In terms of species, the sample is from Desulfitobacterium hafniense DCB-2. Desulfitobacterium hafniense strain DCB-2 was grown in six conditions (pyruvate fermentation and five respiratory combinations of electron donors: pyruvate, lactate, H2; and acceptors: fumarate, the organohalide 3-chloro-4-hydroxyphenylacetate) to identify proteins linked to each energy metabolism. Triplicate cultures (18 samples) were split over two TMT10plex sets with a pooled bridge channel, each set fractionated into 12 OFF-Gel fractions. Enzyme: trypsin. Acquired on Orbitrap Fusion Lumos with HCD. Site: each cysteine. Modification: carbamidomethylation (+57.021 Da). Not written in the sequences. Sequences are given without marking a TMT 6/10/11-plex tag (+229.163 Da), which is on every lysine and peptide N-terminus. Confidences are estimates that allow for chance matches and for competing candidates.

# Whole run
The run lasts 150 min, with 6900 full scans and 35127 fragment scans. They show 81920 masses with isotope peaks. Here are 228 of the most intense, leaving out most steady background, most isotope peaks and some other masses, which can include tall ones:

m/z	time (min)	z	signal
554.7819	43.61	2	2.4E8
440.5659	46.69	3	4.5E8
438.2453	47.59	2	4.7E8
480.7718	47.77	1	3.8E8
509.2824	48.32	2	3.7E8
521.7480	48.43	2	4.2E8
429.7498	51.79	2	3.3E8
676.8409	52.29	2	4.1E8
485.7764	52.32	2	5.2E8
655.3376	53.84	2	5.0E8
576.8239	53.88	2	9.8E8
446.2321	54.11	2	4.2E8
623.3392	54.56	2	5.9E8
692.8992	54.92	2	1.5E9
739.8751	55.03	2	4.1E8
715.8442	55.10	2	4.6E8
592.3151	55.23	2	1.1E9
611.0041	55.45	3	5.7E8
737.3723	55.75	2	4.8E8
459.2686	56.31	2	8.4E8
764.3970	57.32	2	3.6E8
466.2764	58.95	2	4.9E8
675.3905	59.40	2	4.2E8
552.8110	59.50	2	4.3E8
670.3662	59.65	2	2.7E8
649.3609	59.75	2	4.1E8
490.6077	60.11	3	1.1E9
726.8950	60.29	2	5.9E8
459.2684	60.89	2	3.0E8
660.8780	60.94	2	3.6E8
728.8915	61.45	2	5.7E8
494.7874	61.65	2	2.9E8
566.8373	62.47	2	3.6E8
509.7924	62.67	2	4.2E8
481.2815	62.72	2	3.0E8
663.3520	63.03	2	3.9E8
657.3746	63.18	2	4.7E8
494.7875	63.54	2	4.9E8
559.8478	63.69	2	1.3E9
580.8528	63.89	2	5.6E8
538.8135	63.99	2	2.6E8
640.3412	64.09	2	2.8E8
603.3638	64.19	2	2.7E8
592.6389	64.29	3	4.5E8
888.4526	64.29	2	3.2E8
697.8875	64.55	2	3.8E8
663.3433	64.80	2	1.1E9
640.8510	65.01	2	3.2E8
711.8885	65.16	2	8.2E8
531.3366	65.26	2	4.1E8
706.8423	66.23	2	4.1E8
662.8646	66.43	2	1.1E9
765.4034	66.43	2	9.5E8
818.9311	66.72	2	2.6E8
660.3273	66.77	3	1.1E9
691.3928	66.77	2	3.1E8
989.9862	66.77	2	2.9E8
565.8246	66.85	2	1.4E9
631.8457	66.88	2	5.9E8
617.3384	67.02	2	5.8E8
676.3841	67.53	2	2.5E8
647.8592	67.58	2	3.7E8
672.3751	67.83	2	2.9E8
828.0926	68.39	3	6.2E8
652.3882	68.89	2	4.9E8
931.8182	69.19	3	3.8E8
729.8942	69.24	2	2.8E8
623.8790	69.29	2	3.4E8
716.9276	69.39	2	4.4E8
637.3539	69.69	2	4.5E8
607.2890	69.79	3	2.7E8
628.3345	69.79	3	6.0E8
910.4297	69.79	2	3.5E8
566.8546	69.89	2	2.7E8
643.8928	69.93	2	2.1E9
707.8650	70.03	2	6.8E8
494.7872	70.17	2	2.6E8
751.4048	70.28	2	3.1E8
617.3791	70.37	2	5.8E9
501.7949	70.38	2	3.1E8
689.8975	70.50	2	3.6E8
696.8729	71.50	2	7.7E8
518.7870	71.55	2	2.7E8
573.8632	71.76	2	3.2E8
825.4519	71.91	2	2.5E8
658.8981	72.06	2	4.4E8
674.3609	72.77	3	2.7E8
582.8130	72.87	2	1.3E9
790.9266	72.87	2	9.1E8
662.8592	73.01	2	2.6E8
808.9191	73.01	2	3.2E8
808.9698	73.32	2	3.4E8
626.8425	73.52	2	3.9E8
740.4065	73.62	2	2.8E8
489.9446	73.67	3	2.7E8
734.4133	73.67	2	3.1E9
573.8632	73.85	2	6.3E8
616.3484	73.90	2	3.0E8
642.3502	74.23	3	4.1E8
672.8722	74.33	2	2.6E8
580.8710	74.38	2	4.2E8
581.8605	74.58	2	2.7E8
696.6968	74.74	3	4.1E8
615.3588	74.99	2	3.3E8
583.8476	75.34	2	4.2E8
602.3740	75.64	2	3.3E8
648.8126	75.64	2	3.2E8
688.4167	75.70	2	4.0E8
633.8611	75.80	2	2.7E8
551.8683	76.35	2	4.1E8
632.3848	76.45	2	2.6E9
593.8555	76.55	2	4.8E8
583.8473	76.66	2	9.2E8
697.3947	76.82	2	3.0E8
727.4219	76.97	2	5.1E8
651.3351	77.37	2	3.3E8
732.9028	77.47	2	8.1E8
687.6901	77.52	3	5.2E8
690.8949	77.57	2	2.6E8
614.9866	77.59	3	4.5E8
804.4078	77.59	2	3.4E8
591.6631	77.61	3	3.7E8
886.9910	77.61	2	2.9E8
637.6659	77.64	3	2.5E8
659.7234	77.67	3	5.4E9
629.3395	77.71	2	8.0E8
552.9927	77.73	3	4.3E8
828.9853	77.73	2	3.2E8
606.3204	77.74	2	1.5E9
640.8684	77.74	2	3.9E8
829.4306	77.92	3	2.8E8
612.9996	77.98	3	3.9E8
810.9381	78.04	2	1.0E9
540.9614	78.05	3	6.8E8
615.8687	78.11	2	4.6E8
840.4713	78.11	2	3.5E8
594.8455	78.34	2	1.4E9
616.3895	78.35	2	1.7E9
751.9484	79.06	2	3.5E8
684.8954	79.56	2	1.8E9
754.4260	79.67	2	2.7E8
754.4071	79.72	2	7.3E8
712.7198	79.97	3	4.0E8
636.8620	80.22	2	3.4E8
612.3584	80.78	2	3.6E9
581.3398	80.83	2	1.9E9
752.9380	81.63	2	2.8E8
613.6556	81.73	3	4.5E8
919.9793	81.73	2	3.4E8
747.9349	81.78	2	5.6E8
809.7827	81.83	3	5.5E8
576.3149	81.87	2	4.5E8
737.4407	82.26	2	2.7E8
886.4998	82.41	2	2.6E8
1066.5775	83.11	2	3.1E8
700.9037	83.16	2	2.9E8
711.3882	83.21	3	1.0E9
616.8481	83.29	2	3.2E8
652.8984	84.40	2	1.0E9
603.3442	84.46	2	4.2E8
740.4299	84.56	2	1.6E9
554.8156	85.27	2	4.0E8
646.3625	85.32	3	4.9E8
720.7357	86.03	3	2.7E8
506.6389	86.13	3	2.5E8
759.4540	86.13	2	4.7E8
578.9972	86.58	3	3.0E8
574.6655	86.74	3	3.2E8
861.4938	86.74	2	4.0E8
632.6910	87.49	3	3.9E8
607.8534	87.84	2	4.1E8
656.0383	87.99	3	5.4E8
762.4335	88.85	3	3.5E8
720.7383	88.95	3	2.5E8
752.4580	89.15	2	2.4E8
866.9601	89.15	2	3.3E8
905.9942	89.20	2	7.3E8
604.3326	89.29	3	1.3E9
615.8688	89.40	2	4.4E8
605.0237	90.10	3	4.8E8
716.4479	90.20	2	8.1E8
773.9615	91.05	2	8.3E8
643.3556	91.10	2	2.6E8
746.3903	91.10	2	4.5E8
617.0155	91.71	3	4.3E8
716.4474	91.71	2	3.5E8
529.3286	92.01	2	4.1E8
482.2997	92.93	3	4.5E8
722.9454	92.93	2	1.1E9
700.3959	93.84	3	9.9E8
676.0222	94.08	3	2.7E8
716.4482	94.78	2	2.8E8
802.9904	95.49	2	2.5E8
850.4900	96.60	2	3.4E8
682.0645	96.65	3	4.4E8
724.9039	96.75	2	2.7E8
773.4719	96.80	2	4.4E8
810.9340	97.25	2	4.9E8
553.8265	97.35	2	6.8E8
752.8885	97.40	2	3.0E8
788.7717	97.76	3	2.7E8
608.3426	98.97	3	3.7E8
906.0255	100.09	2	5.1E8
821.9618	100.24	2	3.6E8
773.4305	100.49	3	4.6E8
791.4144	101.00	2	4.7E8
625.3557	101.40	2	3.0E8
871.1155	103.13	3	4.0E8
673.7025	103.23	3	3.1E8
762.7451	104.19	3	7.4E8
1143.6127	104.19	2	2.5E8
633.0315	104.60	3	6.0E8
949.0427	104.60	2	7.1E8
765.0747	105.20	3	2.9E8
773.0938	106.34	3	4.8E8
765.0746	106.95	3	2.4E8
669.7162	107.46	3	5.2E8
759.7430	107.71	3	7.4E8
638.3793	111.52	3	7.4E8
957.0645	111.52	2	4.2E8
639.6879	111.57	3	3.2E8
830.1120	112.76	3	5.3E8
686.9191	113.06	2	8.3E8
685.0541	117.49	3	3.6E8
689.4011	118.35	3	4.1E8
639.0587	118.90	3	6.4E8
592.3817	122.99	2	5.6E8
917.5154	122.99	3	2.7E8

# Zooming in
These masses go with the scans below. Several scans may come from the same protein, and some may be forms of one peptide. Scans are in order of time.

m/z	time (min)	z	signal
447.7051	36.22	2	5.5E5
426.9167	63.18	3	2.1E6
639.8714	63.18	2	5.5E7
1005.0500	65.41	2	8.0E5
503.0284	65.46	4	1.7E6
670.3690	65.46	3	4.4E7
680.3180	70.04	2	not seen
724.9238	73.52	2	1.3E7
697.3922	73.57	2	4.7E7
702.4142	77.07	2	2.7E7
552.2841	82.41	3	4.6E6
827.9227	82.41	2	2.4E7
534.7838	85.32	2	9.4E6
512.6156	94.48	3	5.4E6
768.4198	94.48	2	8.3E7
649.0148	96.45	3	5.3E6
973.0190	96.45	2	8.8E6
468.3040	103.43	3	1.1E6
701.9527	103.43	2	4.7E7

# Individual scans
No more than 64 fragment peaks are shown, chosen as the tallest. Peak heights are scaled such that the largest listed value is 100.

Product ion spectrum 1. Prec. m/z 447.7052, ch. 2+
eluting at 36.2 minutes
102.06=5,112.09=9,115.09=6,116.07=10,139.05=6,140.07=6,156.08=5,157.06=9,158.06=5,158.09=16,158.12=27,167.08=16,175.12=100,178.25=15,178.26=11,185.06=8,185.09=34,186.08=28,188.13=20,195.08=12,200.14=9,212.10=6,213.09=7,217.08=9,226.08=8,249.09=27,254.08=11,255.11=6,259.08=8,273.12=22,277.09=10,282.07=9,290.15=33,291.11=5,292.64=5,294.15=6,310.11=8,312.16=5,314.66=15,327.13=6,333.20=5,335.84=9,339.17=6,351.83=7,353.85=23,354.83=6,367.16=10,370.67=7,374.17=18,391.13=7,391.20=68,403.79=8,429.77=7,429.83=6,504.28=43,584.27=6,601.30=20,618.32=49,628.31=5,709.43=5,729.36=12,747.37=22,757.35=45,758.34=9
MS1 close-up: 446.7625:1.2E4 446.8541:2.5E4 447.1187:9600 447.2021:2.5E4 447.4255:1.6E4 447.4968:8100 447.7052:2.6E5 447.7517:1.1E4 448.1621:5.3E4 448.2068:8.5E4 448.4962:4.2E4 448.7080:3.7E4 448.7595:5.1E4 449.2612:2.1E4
Marked peaks: nothing assigned
Putative peptide: no peptide assigned

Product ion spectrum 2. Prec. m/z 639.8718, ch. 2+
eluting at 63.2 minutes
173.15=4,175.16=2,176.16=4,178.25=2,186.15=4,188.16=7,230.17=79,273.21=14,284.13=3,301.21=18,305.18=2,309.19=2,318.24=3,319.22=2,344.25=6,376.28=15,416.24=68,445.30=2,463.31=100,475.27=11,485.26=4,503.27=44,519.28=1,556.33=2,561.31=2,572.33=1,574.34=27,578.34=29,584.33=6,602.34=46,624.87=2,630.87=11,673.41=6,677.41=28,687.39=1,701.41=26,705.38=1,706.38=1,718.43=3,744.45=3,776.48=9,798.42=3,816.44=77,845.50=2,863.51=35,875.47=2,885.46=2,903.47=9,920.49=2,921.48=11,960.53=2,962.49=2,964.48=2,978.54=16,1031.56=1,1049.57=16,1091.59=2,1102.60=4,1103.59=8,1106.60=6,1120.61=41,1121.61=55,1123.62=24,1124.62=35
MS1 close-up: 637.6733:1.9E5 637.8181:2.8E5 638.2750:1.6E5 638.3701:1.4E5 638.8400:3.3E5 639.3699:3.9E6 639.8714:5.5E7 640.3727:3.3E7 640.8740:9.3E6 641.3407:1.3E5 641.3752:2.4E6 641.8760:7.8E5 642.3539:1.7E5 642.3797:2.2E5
Marked peaks:
376.28 y1
463.31 y2
578.34 y3
677.41 y4
776.48 y5
863.51 y6
978.54 y7
301.21 b1
416.24 b2
503.27 b3
602.34 b4
701.41 b5
816.44 b6
903.47 b7
445.30 y2-H2O
561.31 y3-NH3
845.50 y6-H2O
960.53 y7-H2O
485.26 b3-H2O
584.33 b4-H2O
798.42 b6-H2O
885.46 b7-H2O
273.21 a1
475.27 a3
574.34 a4
673.41 a5
875.47 a7
630.87 precursor-H2O²⁺
230.17 intact tag
Putative peptide: ADSVVDSK
Confidence in the match: 99%
From: Glutamine--tRNA ligase (glnS, B8G0E0)

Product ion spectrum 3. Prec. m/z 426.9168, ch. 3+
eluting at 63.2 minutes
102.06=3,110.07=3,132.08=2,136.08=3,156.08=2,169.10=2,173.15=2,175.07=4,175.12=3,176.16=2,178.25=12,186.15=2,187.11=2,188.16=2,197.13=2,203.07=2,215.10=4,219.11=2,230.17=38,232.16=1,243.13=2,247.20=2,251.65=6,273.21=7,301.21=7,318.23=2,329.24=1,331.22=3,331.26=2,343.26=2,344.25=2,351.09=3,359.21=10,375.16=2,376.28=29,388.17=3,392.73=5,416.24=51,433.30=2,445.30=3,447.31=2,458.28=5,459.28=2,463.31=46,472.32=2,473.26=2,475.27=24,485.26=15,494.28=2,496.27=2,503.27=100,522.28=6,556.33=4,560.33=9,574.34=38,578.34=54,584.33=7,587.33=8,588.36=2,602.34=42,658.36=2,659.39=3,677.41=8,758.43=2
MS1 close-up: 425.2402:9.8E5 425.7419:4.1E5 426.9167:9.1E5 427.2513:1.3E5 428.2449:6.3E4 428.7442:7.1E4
The same neutral mass as scan 2, at another charge and at about the same time. The peaks in common include scan 2's b1, b2, b3, b4, y1, y2, y3 and y4.
Marked peaks:
376.28 y1
463.31 y2
232.16 y2²⁺
578.34 y3
677.41 y4
301.21 b1
416.24 b2
503.27 b3
602.34 b4
445.30 y2-H2O
560.33 y3-H2O
659.39 y4-H2O
485.26 b3-H2O
584.33 b4-H2O
273.21 a1
475.27 a3
574.34 a4
169.10 internal SV-H2O
175.07 internal DS-CO
187.11 internal SV
203.07 internal DS
215.10 internal VD
230.17 intact tag
Putative peptide: ADSVVDSK
Confidence in the match: 99%
From: Glutamine--tRNA ligase (glnS, B8G0E0)

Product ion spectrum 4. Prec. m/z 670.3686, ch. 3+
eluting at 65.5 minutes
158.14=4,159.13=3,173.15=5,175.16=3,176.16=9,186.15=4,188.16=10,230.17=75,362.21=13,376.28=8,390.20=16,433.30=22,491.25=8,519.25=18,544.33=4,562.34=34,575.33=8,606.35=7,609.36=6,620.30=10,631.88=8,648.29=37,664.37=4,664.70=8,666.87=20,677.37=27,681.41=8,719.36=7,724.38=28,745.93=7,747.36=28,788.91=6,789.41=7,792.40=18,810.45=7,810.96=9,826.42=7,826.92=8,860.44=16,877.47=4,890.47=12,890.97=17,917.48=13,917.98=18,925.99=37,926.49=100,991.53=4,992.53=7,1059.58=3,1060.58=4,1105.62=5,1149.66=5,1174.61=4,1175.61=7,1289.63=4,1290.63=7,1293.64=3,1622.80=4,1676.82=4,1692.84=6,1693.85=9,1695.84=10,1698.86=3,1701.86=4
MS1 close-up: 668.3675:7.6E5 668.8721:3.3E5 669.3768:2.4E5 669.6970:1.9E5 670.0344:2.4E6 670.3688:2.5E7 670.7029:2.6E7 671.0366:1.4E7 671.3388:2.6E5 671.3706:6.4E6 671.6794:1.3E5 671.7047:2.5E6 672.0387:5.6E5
Marked peaks:
376.28 y1
433.30 y2
562.34 y3
677.37 y4
792.40 y5
1149.66 y6
575.33 y6²⁺
631.88 y7²⁺
681.41 y8²⁺
745.93 y9²⁺
810.45 y10²⁺
390.20 b1
519.25 b2
648.29 b3
747.36 b4
860.44 b5
609.36 b6²⁺
666.87 b7²⁺
724.38 b8²⁺
788.91 b9²⁺
544.33 y3-H2O
362.21 a1
491.25 a2
620.30 a3
719.36 a4
664.37 precursor-H2O³⁺
664.70 precursor-NH3³⁺
230.17 intact tag
789.41 b9²⁺+i
810.96 y10²⁺+i
Putative peptide: CEEVIKDDEGK
Confidence in the match: 99%
From: Glutamine--tRNA ligase (glnS, B8G0E0)

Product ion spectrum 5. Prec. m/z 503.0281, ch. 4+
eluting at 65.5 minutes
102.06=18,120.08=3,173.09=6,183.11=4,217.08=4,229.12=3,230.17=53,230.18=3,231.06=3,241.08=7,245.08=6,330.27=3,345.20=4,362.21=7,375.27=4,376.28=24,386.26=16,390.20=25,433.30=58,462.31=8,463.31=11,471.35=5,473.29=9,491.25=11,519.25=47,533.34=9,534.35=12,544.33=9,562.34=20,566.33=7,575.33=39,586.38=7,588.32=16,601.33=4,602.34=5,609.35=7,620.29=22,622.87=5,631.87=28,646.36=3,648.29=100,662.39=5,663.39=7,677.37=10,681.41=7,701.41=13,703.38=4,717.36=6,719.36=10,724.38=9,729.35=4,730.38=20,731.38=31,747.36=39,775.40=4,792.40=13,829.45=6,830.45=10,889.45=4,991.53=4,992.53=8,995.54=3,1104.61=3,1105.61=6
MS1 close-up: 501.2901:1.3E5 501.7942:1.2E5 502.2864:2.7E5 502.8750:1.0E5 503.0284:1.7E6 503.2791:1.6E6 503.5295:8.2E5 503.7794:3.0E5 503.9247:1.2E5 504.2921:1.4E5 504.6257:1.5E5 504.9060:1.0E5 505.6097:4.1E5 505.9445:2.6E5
Same neutral mass as scan 4, in a different charge state and at about the same time. The peaks in common include scan 4's y1, y2, y3, y4, y5, y6²⁺, y7²⁺ and y8²⁺.
Marked peaks:
376.28 y1
433.30 y2
562.34 y3
677.37 y4
792.40 y5
575.33 y6²⁺
631.87 y7²⁺
681.41 y8²⁺
390.20 b1
519.25 b2
648.29 b3
747.36 b4
609.35 b6²⁺
724.38 b8²⁺
544.33 y3-H2O
566.33 y6-H2O²⁺
622.87 y7-H2O²⁺
729.35 b4-H2O
362.21 a1
491.25 a2
620.29 a3
719.36 a4
217.08 internal DE-CO
229.12 internal EV
231.06 internal DD
245.08 internal DE
471.35 internal IK
473.29 internal KD
586.38 internal IKD
588.32 internal KDD
701.41 internal IKDD
717.36 internal KDDE
102.06 imm(E)
230.17 intact tag
Putative peptide: CEEVIKDDEGK
Confidence in the match: 99%
From: Glutamine--tRNA ligase (glnS, B8G0E0)

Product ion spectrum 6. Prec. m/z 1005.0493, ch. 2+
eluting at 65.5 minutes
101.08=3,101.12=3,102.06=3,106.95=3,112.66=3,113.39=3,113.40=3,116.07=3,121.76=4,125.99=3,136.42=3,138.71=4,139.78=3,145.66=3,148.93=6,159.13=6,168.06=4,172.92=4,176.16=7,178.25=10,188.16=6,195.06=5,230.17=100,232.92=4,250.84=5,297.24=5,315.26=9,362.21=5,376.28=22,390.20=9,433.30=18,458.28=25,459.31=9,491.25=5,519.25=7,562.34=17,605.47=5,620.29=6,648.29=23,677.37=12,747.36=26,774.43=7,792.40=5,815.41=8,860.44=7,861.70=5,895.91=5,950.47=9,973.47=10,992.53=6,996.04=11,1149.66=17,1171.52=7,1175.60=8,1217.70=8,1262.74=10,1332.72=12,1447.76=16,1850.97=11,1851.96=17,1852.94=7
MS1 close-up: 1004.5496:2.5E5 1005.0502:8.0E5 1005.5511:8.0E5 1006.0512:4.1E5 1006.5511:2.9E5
Same neutral mass as scan 4, in a different charge state and at about the same time. Shared peaks include that scan's b4, b5, y1, y2, y3, y4, y5 and y6.
Marked peaks:
376.28 y1
433.30 y2
562.34 y3
677.37 y4
792.40 y5
1149.66 y6
1262.74 y7
390.20 b1
519.25 b2
648.29 b3
747.36 b4
860.44 b5
1217.70 b6
1332.72 b7
1447.76 b8
362.21 a1
491.25 a2
620.29 a3
996.04 precursor-H2O²⁺
230.17 intact tag
Putative peptide: CEEVIKDDEGK
Confidence in the match: 99%
From: Glutamine--tRNA ligase (glnS, B8G0E0)

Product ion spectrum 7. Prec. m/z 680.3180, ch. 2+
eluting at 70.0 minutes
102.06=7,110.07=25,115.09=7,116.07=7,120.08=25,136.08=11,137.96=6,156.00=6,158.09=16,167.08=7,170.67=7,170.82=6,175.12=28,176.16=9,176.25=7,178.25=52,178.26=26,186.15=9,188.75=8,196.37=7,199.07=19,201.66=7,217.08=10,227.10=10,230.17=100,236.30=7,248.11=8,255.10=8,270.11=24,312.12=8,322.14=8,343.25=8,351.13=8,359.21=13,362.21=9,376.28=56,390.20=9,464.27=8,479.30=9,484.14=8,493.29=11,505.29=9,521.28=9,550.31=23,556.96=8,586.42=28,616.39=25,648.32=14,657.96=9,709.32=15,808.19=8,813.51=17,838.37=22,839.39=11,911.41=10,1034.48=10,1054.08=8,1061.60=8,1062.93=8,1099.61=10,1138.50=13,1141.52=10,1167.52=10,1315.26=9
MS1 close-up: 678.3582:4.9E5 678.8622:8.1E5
Marked peaks:
175.12 y1
390.20 b1
709.32 b4
838.37 b5
158.09 y1-NH3
1034.48 b7-CH4SO
1167.52 b8-H2O
362.21 a1
648.32 precursor-CH4SO²⁺
102.06 imm(E)
120.08 imm(F)
230.17 intact tag
Putative peptide: CFGDELM[+15.9949]SR
Confidence in the match: 60%
From: Amidohydrolase (Dhaf_4224, B8FUG1), if the peptide is right

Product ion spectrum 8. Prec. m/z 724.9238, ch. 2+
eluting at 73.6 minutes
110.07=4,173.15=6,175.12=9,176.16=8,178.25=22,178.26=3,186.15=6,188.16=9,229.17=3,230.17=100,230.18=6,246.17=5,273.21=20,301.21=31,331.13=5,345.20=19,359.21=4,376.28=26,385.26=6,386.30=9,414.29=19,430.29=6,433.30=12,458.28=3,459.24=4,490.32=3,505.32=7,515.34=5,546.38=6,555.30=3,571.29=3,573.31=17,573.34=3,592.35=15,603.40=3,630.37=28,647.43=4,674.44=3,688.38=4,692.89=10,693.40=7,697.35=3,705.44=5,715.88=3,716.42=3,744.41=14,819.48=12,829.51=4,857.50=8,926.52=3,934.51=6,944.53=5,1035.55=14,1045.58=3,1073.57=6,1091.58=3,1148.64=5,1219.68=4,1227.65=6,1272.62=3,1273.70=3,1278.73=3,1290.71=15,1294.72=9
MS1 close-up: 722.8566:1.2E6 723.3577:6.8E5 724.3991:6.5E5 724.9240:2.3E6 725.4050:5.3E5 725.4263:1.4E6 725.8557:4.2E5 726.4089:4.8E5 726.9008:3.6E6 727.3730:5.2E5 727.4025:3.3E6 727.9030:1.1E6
Marked peaks:
376.28 y1
505.32 y2
592.35 y3
705.44 y4
819.48 y5
934.51 y6
1035.55 y7
1148.64 y8
301.21 b1
414.29 b2
515.34 b3
630.37 b4
744.41 b5
857.50 b6
944.53 b7
1073.57 b8
459.24 y6-NH3²⁺
926.52 b7-H2O
273.21 a1
386.30 a2
829.51 a6
1045.58 a8
716.42 precursor-NH3²⁺
331.13 internal TDN
230.17 intact tag
Putative peptide: AITDNLSEK
Confidence in the match: 99%
From: Ribosomal silencing factor RsfS (rsfS, B8FUR4)

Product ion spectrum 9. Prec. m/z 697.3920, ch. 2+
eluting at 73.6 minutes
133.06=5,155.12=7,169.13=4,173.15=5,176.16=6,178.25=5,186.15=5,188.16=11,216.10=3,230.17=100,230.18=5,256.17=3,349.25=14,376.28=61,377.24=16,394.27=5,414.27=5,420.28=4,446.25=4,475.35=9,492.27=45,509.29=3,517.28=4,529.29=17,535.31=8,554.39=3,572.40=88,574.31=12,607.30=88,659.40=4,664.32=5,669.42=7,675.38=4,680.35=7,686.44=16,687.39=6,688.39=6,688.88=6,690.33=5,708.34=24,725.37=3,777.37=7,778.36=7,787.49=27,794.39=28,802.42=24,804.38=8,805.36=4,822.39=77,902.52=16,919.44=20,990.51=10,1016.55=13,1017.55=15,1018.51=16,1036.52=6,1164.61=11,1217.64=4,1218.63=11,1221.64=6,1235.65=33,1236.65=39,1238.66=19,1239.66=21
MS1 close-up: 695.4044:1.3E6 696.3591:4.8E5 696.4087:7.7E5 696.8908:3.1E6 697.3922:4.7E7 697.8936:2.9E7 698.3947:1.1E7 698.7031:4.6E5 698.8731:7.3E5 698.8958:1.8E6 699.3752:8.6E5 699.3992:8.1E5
Marked peaks:
376.28 y1
475.35 y2
572.40 y3
686.44 y4
787.49 y5
902.52 y6
1017.55 y7
377.24 b1
492.27 b2
607.30 b3
708.34 b4
822.39 b5
919.44 b6
1018.51 b7
554.39 y3-H2O
669.42 y4-NH3
690.33 b4-H2O
804.38 b5-H2O
805.36 b5-NH3
349.25 a1
680.35 a4
794.39 a5
990.51 a7
688.39 precursor-H2O²⁺
688.88 precursor-NH3²⁺
216.10 internal TN
230.17 intact tag
Putative peptide: FDDTNPVK
Confidence in the match: 99%
From: Glutamine--tRNA ligase (glnS, B8G0E0)

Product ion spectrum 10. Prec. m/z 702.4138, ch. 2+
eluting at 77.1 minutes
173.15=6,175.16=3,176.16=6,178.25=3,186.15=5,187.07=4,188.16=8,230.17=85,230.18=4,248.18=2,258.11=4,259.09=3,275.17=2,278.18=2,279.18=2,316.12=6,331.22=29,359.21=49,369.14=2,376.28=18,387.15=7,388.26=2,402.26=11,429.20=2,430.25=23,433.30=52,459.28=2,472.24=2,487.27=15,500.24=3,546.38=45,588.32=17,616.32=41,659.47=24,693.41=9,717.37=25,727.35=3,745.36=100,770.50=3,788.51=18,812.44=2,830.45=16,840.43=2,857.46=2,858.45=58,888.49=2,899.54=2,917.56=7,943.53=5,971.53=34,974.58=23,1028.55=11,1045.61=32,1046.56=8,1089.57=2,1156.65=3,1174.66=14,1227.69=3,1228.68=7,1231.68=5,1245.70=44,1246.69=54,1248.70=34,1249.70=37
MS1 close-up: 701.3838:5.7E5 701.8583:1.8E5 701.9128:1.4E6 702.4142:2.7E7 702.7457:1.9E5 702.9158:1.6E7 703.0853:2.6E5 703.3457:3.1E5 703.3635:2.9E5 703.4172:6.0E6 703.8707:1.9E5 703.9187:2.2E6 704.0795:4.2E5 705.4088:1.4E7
Marked peaks:
376.28 y1
433.30 y2
546.38 y3
659.47 y4
788.51 y5
917.56 y6
459.28 y6²⁺
974.58 y7
1045.61 y8
359.21 b1
430.25 b2
487.27 b3
616.32 b4
745.36 b5
858.45 b6
971.53 b7
1028.55 b8
770.50 y5-H2O
899.54 y6-H2O
727.35 b5-H2O
840.43 b6-H2O
331.22 a1
402.26 a2
588.32 a4
717.37 a5
830.45 a6
943.53 a7
693.41 precursor-H2O²⁺
187.07 internal GE
258.11 internal AGE
259.09 internal EE
316.12 internal GEE
387.15 internal AGEE
429.20 internal GEEI
230.17 intact tag
Putative peptide: EAGEEILGK
Confidence in the match: 99%
From: Amidohydrolase (Dhaf_4224, B8FUG1)

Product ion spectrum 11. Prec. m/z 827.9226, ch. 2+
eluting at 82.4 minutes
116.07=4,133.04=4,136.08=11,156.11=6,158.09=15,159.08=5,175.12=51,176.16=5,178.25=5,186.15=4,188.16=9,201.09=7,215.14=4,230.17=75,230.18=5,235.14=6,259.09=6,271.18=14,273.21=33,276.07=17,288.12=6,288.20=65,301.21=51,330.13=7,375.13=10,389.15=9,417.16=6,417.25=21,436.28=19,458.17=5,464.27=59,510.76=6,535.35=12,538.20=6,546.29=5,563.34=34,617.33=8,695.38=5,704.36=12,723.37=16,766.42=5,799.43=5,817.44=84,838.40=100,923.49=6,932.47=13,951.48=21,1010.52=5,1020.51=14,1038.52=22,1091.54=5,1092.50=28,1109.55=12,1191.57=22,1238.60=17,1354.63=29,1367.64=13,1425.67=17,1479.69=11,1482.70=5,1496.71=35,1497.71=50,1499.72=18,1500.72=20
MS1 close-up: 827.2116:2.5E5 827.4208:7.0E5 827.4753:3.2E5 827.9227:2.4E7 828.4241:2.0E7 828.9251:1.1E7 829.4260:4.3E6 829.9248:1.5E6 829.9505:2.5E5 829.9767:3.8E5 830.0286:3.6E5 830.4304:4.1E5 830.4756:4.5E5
Marked peaks:
175.12 y1
288.20 y2
417.25 y3
546.29 y4
617.33 y5
704.36 y6
817.44 y7
932.47 y8
1092.50 y9
1191.57 y10
1354.63 y11
301.21 b1
464.27 b2
563.34 b3
723.37 b4
838.40 b5
951.48 b6
1038.52 b7
1109.55 b8
1238.60 b9
1367.64 b10
158.09 y1-NH3
271.18 y2-NH3
799.43 y7-H2O
1020.51 b7-H2O
1091.54 b8-H2O
273.21 a1
436.28 a2
535.35 a3
695.38 a4
923.49 a6
1010.52 a7
159.08 internal SA
201.09 internal AE
259.09 internal EE
276.07 internal CD
288.12 internal SAE
330.13 internal AEE
375.13 internal VCD
389.15 internal CDL
417.16 internal SAEE
538.20 internal YVCD
133.04 imm(C(cam))
136.08 imm(Y)
230.17 intact tag
Putative peptide: AYVCDLSAEEIR
Confidence in the match: 99%
From: Glutamine--tRNA ligase (glnS, B8G0E0)

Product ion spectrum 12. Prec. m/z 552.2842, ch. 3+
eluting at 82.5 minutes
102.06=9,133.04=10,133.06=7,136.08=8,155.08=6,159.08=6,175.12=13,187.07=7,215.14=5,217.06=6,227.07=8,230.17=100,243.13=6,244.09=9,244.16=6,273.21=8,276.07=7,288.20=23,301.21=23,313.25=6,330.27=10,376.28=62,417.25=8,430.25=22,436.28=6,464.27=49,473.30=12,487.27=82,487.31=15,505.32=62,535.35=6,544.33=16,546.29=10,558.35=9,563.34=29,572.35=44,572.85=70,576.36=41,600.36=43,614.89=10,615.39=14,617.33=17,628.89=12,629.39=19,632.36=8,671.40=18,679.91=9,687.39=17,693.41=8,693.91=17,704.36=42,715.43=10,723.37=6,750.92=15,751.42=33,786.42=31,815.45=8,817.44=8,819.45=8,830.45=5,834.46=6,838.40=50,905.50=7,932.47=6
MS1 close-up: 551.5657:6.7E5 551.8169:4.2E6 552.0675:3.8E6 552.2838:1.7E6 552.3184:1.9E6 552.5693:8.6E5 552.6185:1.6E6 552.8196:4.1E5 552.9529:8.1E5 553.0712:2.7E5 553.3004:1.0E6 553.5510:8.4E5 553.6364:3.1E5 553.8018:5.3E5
Same neutral mass as scan 11, at another charge and at about the same time. Recurring here: scan 11's y1, y2, y3, y4, y5, y6, y7 and y8.
Marked peaks:
175.12 y1
288.20 y2
417.25 y3
546.29 y4
617.33 y5
704.36 y6
817.44 y7
932.47 y8
301.21 b1
464.27 b2
563.34 b3
723.37 b4
838.40 b5
273.21 a1
436.28 a2
535.35 a3
102.06 imm(E)
133.04 imm(C(cam))
136.08 imm(Y)
230.17 intact tag
Putative peptide: AYVCDLSAEEIR
Confidence in the match: 99%
From: Glutamine--tRNA ligase (glnS, B8G0E0)

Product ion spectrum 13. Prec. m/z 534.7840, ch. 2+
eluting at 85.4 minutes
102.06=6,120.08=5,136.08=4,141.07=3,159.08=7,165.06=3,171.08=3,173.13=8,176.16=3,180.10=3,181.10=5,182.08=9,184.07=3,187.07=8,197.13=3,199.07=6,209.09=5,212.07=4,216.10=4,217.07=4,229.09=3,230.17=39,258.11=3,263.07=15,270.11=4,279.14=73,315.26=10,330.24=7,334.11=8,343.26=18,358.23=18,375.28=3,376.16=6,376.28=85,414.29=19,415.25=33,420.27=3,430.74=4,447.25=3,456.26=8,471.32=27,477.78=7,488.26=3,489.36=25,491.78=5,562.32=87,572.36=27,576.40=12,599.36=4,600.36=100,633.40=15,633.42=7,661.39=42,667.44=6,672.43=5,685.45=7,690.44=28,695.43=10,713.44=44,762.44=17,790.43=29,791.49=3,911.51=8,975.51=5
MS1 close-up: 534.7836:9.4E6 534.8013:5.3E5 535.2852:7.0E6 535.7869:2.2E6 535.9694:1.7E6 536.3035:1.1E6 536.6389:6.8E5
Marked peaks:
182.08 y1
279.14 y2
358.23 b1
415.25 b2
562.32 b3
661.39 b4
790.43 b5
330.24 a1
633.40 a4
762.44 a5
102.06 imm(E)
120.08 imm(F)
136.08 imm(Y)
230.17 intact tag
Putative peptide: QGFVEPY
Confidence in the match: 98%
From: Glutamine--tRNA ligase (glnS, B8G0E0)

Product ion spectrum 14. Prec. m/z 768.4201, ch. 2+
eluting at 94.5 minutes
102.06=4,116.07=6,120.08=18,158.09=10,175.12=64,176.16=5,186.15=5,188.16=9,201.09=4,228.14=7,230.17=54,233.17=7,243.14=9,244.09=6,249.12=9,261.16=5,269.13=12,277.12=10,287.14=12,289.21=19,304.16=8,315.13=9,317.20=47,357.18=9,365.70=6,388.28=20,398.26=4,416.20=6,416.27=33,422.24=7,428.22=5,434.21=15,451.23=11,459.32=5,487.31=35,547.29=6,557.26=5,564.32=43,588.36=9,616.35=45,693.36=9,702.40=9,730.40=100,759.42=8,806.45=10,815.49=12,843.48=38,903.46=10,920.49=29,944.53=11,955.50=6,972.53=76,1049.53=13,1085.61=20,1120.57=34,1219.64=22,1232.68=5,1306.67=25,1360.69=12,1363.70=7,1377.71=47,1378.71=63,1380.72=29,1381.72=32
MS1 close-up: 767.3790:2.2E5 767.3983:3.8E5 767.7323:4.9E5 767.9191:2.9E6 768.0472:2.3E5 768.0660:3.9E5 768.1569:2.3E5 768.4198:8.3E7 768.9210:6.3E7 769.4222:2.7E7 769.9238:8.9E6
Marked peaks:
175.12 y1
304.16 y2
451.23 y3
564.32 y4
693.36 y5
806.45 y6
920.49 y7
1049.53 y8
1120.57 y9
1219.64 y10
317.20 b1
416.27 b2
487.31 b3
616.35 b4
730.40 b5
843.48 b6
972.53 b7
1085.61 b8
1232.68 b9
158.09 y1-NH3
287.14 y2-NH3
434.21 y3-NH3
547.29 y4-NH3
903.46 y7-NH3
398.26 b2-H2O
955.50 b7-NH3
289.21 a1
388.28 a2
459.32 a3
588.36 a4
702.40 a5
815.49 a6
944.53 a7
759.42 precursor-H2O²⁺
201.09 internal AE
228.14 internal NL
233.17 internal LF-CO
243.14 internal LE
244.09 internal EN
249.12 internal FE-CO
261.16 internal LF
277.12 internal FE
315.13 internal AEN
357.18 internal ENL
428.22 internal AENL
102.06 imm(E)
120.08 imm(F)
230.17 intact tag
Putative peptide: SVAENLELFER
Confidence in the match: 99%
From: Glutamine--tRNA ligase (glnS, B8G0E0)

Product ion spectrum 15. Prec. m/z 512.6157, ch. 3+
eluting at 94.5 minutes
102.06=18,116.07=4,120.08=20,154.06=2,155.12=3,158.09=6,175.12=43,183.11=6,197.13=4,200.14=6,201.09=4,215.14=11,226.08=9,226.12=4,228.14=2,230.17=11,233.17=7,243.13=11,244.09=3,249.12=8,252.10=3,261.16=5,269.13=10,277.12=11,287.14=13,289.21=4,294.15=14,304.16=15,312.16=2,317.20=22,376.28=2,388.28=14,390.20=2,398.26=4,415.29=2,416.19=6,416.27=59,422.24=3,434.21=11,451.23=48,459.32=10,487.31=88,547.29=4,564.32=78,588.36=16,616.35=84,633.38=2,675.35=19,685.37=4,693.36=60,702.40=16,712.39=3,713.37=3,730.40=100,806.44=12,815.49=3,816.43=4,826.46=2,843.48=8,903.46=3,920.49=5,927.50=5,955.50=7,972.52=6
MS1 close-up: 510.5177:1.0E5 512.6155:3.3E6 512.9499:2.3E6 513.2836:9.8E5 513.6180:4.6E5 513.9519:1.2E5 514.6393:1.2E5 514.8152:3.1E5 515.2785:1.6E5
Same neutral mass as scan 14, in a different charge state and at about the same time. The peaks in common include that scan's b7, y1, y2, y3, y4, y5, y6 and y7.
Marked peaks:
175.12 y1
304.16 y2
451.23 y3
226.12 y3²⁺
564.32 y4
693.36 y5
806.44 y6
920.49 y7
317.20 b1
416.27 b2
487.31 b3
616.35 b4
730.40 b5
843.48 b6
972.52 b7
158.09 y1-NH3
287.14 y2-NH3
434.21 y3-NH3
547.29 y4-NH3
675.35 y5-H2O
903.46 y7-NH3
398.26 b2-H2O
712.39 b5-H2O
713.37 b5-NH3
826.46 b6-NH3
955.50 b7-NH3
289.21 a1
388.28 a2
459.32 a3
588.36 a4
702.40 a5
815.49 a6
200.14 internal NL-CO
201.09 internal AE
215.14 internal LE-CO
226.08 internal EN-H2O
228.14 internal NL
233.17 internal LF-CO
243.13 internal LE
244.09 internal EN
249.12 internal FE-CO
261.16 internal LF
277.12 internal FE
390.20 internal ELF
102.06 imm(E)
120.08 imm(F)
230.17 intact tag
Putative peptide: SVAENLELFER
Confidence in the match: 99%
From: Glutamine--tRNA ligase (glnS, B8G0E0)

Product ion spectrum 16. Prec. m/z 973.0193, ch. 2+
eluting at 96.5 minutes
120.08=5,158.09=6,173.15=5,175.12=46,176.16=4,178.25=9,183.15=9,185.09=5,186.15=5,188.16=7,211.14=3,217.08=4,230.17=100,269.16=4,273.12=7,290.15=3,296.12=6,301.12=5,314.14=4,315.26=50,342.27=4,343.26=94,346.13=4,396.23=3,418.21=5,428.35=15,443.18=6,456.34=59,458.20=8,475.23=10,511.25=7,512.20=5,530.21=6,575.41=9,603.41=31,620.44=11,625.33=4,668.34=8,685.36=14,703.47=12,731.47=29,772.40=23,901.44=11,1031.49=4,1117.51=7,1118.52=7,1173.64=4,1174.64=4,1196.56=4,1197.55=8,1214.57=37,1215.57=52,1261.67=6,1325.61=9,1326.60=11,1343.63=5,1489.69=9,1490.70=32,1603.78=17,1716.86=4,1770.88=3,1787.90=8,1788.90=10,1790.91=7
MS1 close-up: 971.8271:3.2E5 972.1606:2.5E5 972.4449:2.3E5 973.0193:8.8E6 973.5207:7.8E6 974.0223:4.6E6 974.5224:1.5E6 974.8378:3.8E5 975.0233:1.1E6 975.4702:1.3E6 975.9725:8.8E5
Marked peaks:
175.12 y1
290.15 y2
418.21 y4
475.23 y5
685.36 y7
772.40 y8
901.44 y9
1117.51 y11
1214.57 y12
1489.69 y14
343.26 b1
456.34 b2
603.41 b3
731.47 b4
1173.64 b8
158.09 y1-NH3
273.12 y2-NH3
458.20 y5-NH3
668.34 y7-NH3
1196.56 y12-H2O
1325.61 y13-NH3
315.26 a1
428.35 a2
575.41 a3
703.47 a4
183.15 internal PI-CO
185.09 internal PS
211.14 internal PI
217.08 internal SE
296.12 internal PSE-H2O
301.12 internal GGAD
314.14 internal PSE
346.13 internal SEE
396.23 internal PIGGA
443.18 internal PSEE
511.25 internal PIGGAD
530.21 internal PSEES
120.08 imm(F)
230.17 intact tag
1118.52 y11+i
1174.64 b8+i
1215.57 y12+i
1326.60 y13-NH3+i
Putative peptide: LIFQPSEESPIGGADR
Confidence in the match: 99%
From: Amidohydrolase (Dhaf_4224, B8FUG1)

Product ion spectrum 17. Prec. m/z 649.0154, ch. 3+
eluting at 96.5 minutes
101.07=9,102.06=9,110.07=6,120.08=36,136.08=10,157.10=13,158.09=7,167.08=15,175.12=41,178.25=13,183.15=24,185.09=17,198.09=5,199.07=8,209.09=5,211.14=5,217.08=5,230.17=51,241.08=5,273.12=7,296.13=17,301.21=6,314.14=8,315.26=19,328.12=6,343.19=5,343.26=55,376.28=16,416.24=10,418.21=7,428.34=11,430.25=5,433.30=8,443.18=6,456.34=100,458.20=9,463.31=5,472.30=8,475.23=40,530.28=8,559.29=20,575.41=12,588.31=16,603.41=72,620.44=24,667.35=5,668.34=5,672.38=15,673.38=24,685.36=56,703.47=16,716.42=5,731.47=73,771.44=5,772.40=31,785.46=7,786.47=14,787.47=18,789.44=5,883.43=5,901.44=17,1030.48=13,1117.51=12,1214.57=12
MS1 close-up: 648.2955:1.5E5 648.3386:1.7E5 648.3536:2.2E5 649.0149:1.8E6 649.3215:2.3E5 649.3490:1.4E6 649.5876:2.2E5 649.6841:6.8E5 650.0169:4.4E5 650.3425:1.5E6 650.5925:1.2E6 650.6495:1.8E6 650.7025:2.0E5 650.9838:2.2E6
The same neutral mass as scan 16, at another charge and at about the same time. Recurring here: scan 16's y1, y4, y5, y7, y8, y9, y11 and y12.
Marked peaks:
175.12 y1
418.21 y4
475.23 y5
588.31 y6
685.36 y7
343.19 y7²⁺
772.40 y8
901.44 y9
1030.48 y10
1117.51 y11
1214.57 y12
343.26 b1
456.34 b2
603.41 b3
731.47 b4
158.09 y1-NH3
273.12 y2-NH3
458.20 y5-NH3
667.35 y7-H2O
668.34 y7-NH3
883.43 y9-H2O
315.26 a1
428.34 a2
575.41 a3
703.47 a4
157.10 internal PS-CO
167.08 internal PS-H2O
183.15 internal PI-CO
185.09 internal PS
199.07 internal SE-H2O
211.14 internal PI
217.08 internal SE
296.13 internal PSE-H2O
314.14 internal PSE
443.18 internal PSEE
101.07 imm(Q)
102.06 imm(E)
120.08 imm(F)
230.17 intact tag
Putative peptide: LIFQPSEESPIGGADR
Confidence in the match: 99%
From: Amidohydrolase (Dhaf_4224, B8FUG1)

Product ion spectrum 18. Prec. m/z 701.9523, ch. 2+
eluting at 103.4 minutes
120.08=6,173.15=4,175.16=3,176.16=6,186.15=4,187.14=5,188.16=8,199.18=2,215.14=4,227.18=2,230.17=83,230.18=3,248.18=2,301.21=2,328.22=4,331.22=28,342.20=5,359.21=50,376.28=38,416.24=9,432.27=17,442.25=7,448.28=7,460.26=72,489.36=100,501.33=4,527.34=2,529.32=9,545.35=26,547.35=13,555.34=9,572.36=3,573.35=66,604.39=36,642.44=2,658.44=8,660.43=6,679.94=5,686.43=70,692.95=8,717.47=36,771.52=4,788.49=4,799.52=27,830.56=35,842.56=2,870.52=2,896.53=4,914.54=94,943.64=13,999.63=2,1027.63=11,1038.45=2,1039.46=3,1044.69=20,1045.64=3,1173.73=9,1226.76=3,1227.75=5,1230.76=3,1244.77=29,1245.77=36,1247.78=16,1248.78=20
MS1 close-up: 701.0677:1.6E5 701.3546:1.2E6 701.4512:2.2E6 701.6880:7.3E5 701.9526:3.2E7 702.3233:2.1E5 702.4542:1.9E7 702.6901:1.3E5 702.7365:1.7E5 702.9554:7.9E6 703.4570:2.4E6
Marked peaks:
376.28 y1
489.36 y2
604.39 y3
717.47 y4
830.56 y5
943.64 y6
1044.69 y7
359.21 b1
460.26 b2
573.35 b3
686.43 b4
799.52 b5
914.54 b6
1027.63 b7
442.25 b2-H2O
555.34 b3-H2O
896.53 b6-H2O
331.22 a1
432.27 a2
545.35 a3
658.44 a4
771.52 a5
999.63 a7
692.95 precursor-H2O²⁺
187.14 internal TI-CO
199.18 internal IL-CO
215.14 internal TI
227.18 internal IL
328.22 internal TIL
342.20 internal LLD
230.17 intact tag
Putative peptide: ETILLDLK
Confidence in the match: 99%
From: Ribosomal silencing factor RsfS (rsfS, B8FUR4)

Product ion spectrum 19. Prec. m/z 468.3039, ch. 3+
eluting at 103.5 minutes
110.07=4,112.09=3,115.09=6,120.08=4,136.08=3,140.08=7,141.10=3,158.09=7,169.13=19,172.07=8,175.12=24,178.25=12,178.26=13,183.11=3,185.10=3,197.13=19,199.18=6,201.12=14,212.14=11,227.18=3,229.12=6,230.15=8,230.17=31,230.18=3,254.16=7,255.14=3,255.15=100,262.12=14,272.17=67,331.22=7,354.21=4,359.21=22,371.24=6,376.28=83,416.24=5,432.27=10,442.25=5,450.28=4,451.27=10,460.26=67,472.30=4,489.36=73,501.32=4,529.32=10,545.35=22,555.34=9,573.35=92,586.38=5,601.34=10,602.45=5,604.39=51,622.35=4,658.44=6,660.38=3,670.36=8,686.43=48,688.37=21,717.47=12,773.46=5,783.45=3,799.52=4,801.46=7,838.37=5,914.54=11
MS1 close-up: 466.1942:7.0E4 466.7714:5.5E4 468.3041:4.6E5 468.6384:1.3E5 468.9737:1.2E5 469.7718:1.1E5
Same neutral mass as scan 18, in a different charge state and at about the same time. Shared peaks include that scan's b3, b4, b5, b6, y1, y2, y3 and y4.
Marked peaks:
376.28 y1
489.36 y2
604.39 y3
717.47 y4
359.21 b1
460.26 b2
573.35 b3
686.43 b4
799.52 b5
914.54 b6
586.38 y3-H2O
442.25 b2-H2O
555.34 b3-H2O
331.22 a1
432.27 a2
545.35 a3
658.44 a4
199.18 internal IL-CO
201.12 internal LD-CO
227.18 internal IL
229.12 internal LD
230.17 intact tag
Putative peptide: ETILLDLK
Confidence in the match: 99%
From: Ribosomal silencing factor RsfS (rsfS, B8FUR4)

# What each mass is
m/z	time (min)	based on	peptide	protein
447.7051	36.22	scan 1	not assigned	-
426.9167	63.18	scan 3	ADSVVDSK	glnS
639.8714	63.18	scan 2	ADSVVDSK	glnS
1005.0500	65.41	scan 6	CEEVIKDDEGK	glnS
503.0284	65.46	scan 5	CEEVIKDDEGK	glnS
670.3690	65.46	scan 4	CEEVIKDDEGK	glnS
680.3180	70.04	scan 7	CFGDELM[+15.9949]SR (uncertain)	Amidohydrolase (B8FUG1), if the peptide is right
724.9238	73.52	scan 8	AITDNLSEK	rsfS
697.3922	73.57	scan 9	FDDTNPVK	glnS
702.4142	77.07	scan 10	EAGEEILGK	Amidohydrolase (B8FUG1)
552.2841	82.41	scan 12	AYVCDLSAEEIR	glnS
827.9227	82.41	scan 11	AYVCDLSAEEIR	glnS
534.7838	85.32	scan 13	QGFVEPY	glnS
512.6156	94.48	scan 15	SVAENLELFER	glnS
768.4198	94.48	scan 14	SVAENLELFER	glnS
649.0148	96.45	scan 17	LIFQPSEESPIGGADR	Amidohydrolase (B8FUG1)
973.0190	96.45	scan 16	LIFQPSEESPIGGADR	Amidohydrolase (B8FUG1)
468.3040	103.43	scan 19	ETILLDLK	rsfS
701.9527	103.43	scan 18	ETILLDLK	rsfS

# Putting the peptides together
- Scans 2, 3, 4, 5, 6, 9, 11, 12, 13, 14 and 15: 6 peptides of Glutamine--tRNA ligase (glnS, B8G0E0). These scans cover residues 65-72, 118-129, 148-158, 317-324, 419-429 and 490-496 of its 540 residues.
- Scans 8, 18 and 19: 2 peptides of Ribosomal silencing factor RsfS (rsfS, B8FUR4). These scans cover residues 21-28 and 50-58 of its 112 residues.
- Scans 10, 16 and 17: 2 peptides of Amidohydrolase (Dhaf_4224, B8FUG1). These scans cover residues 132-147 and 314-322 of its 391 residues. Scan 7 may belong here too.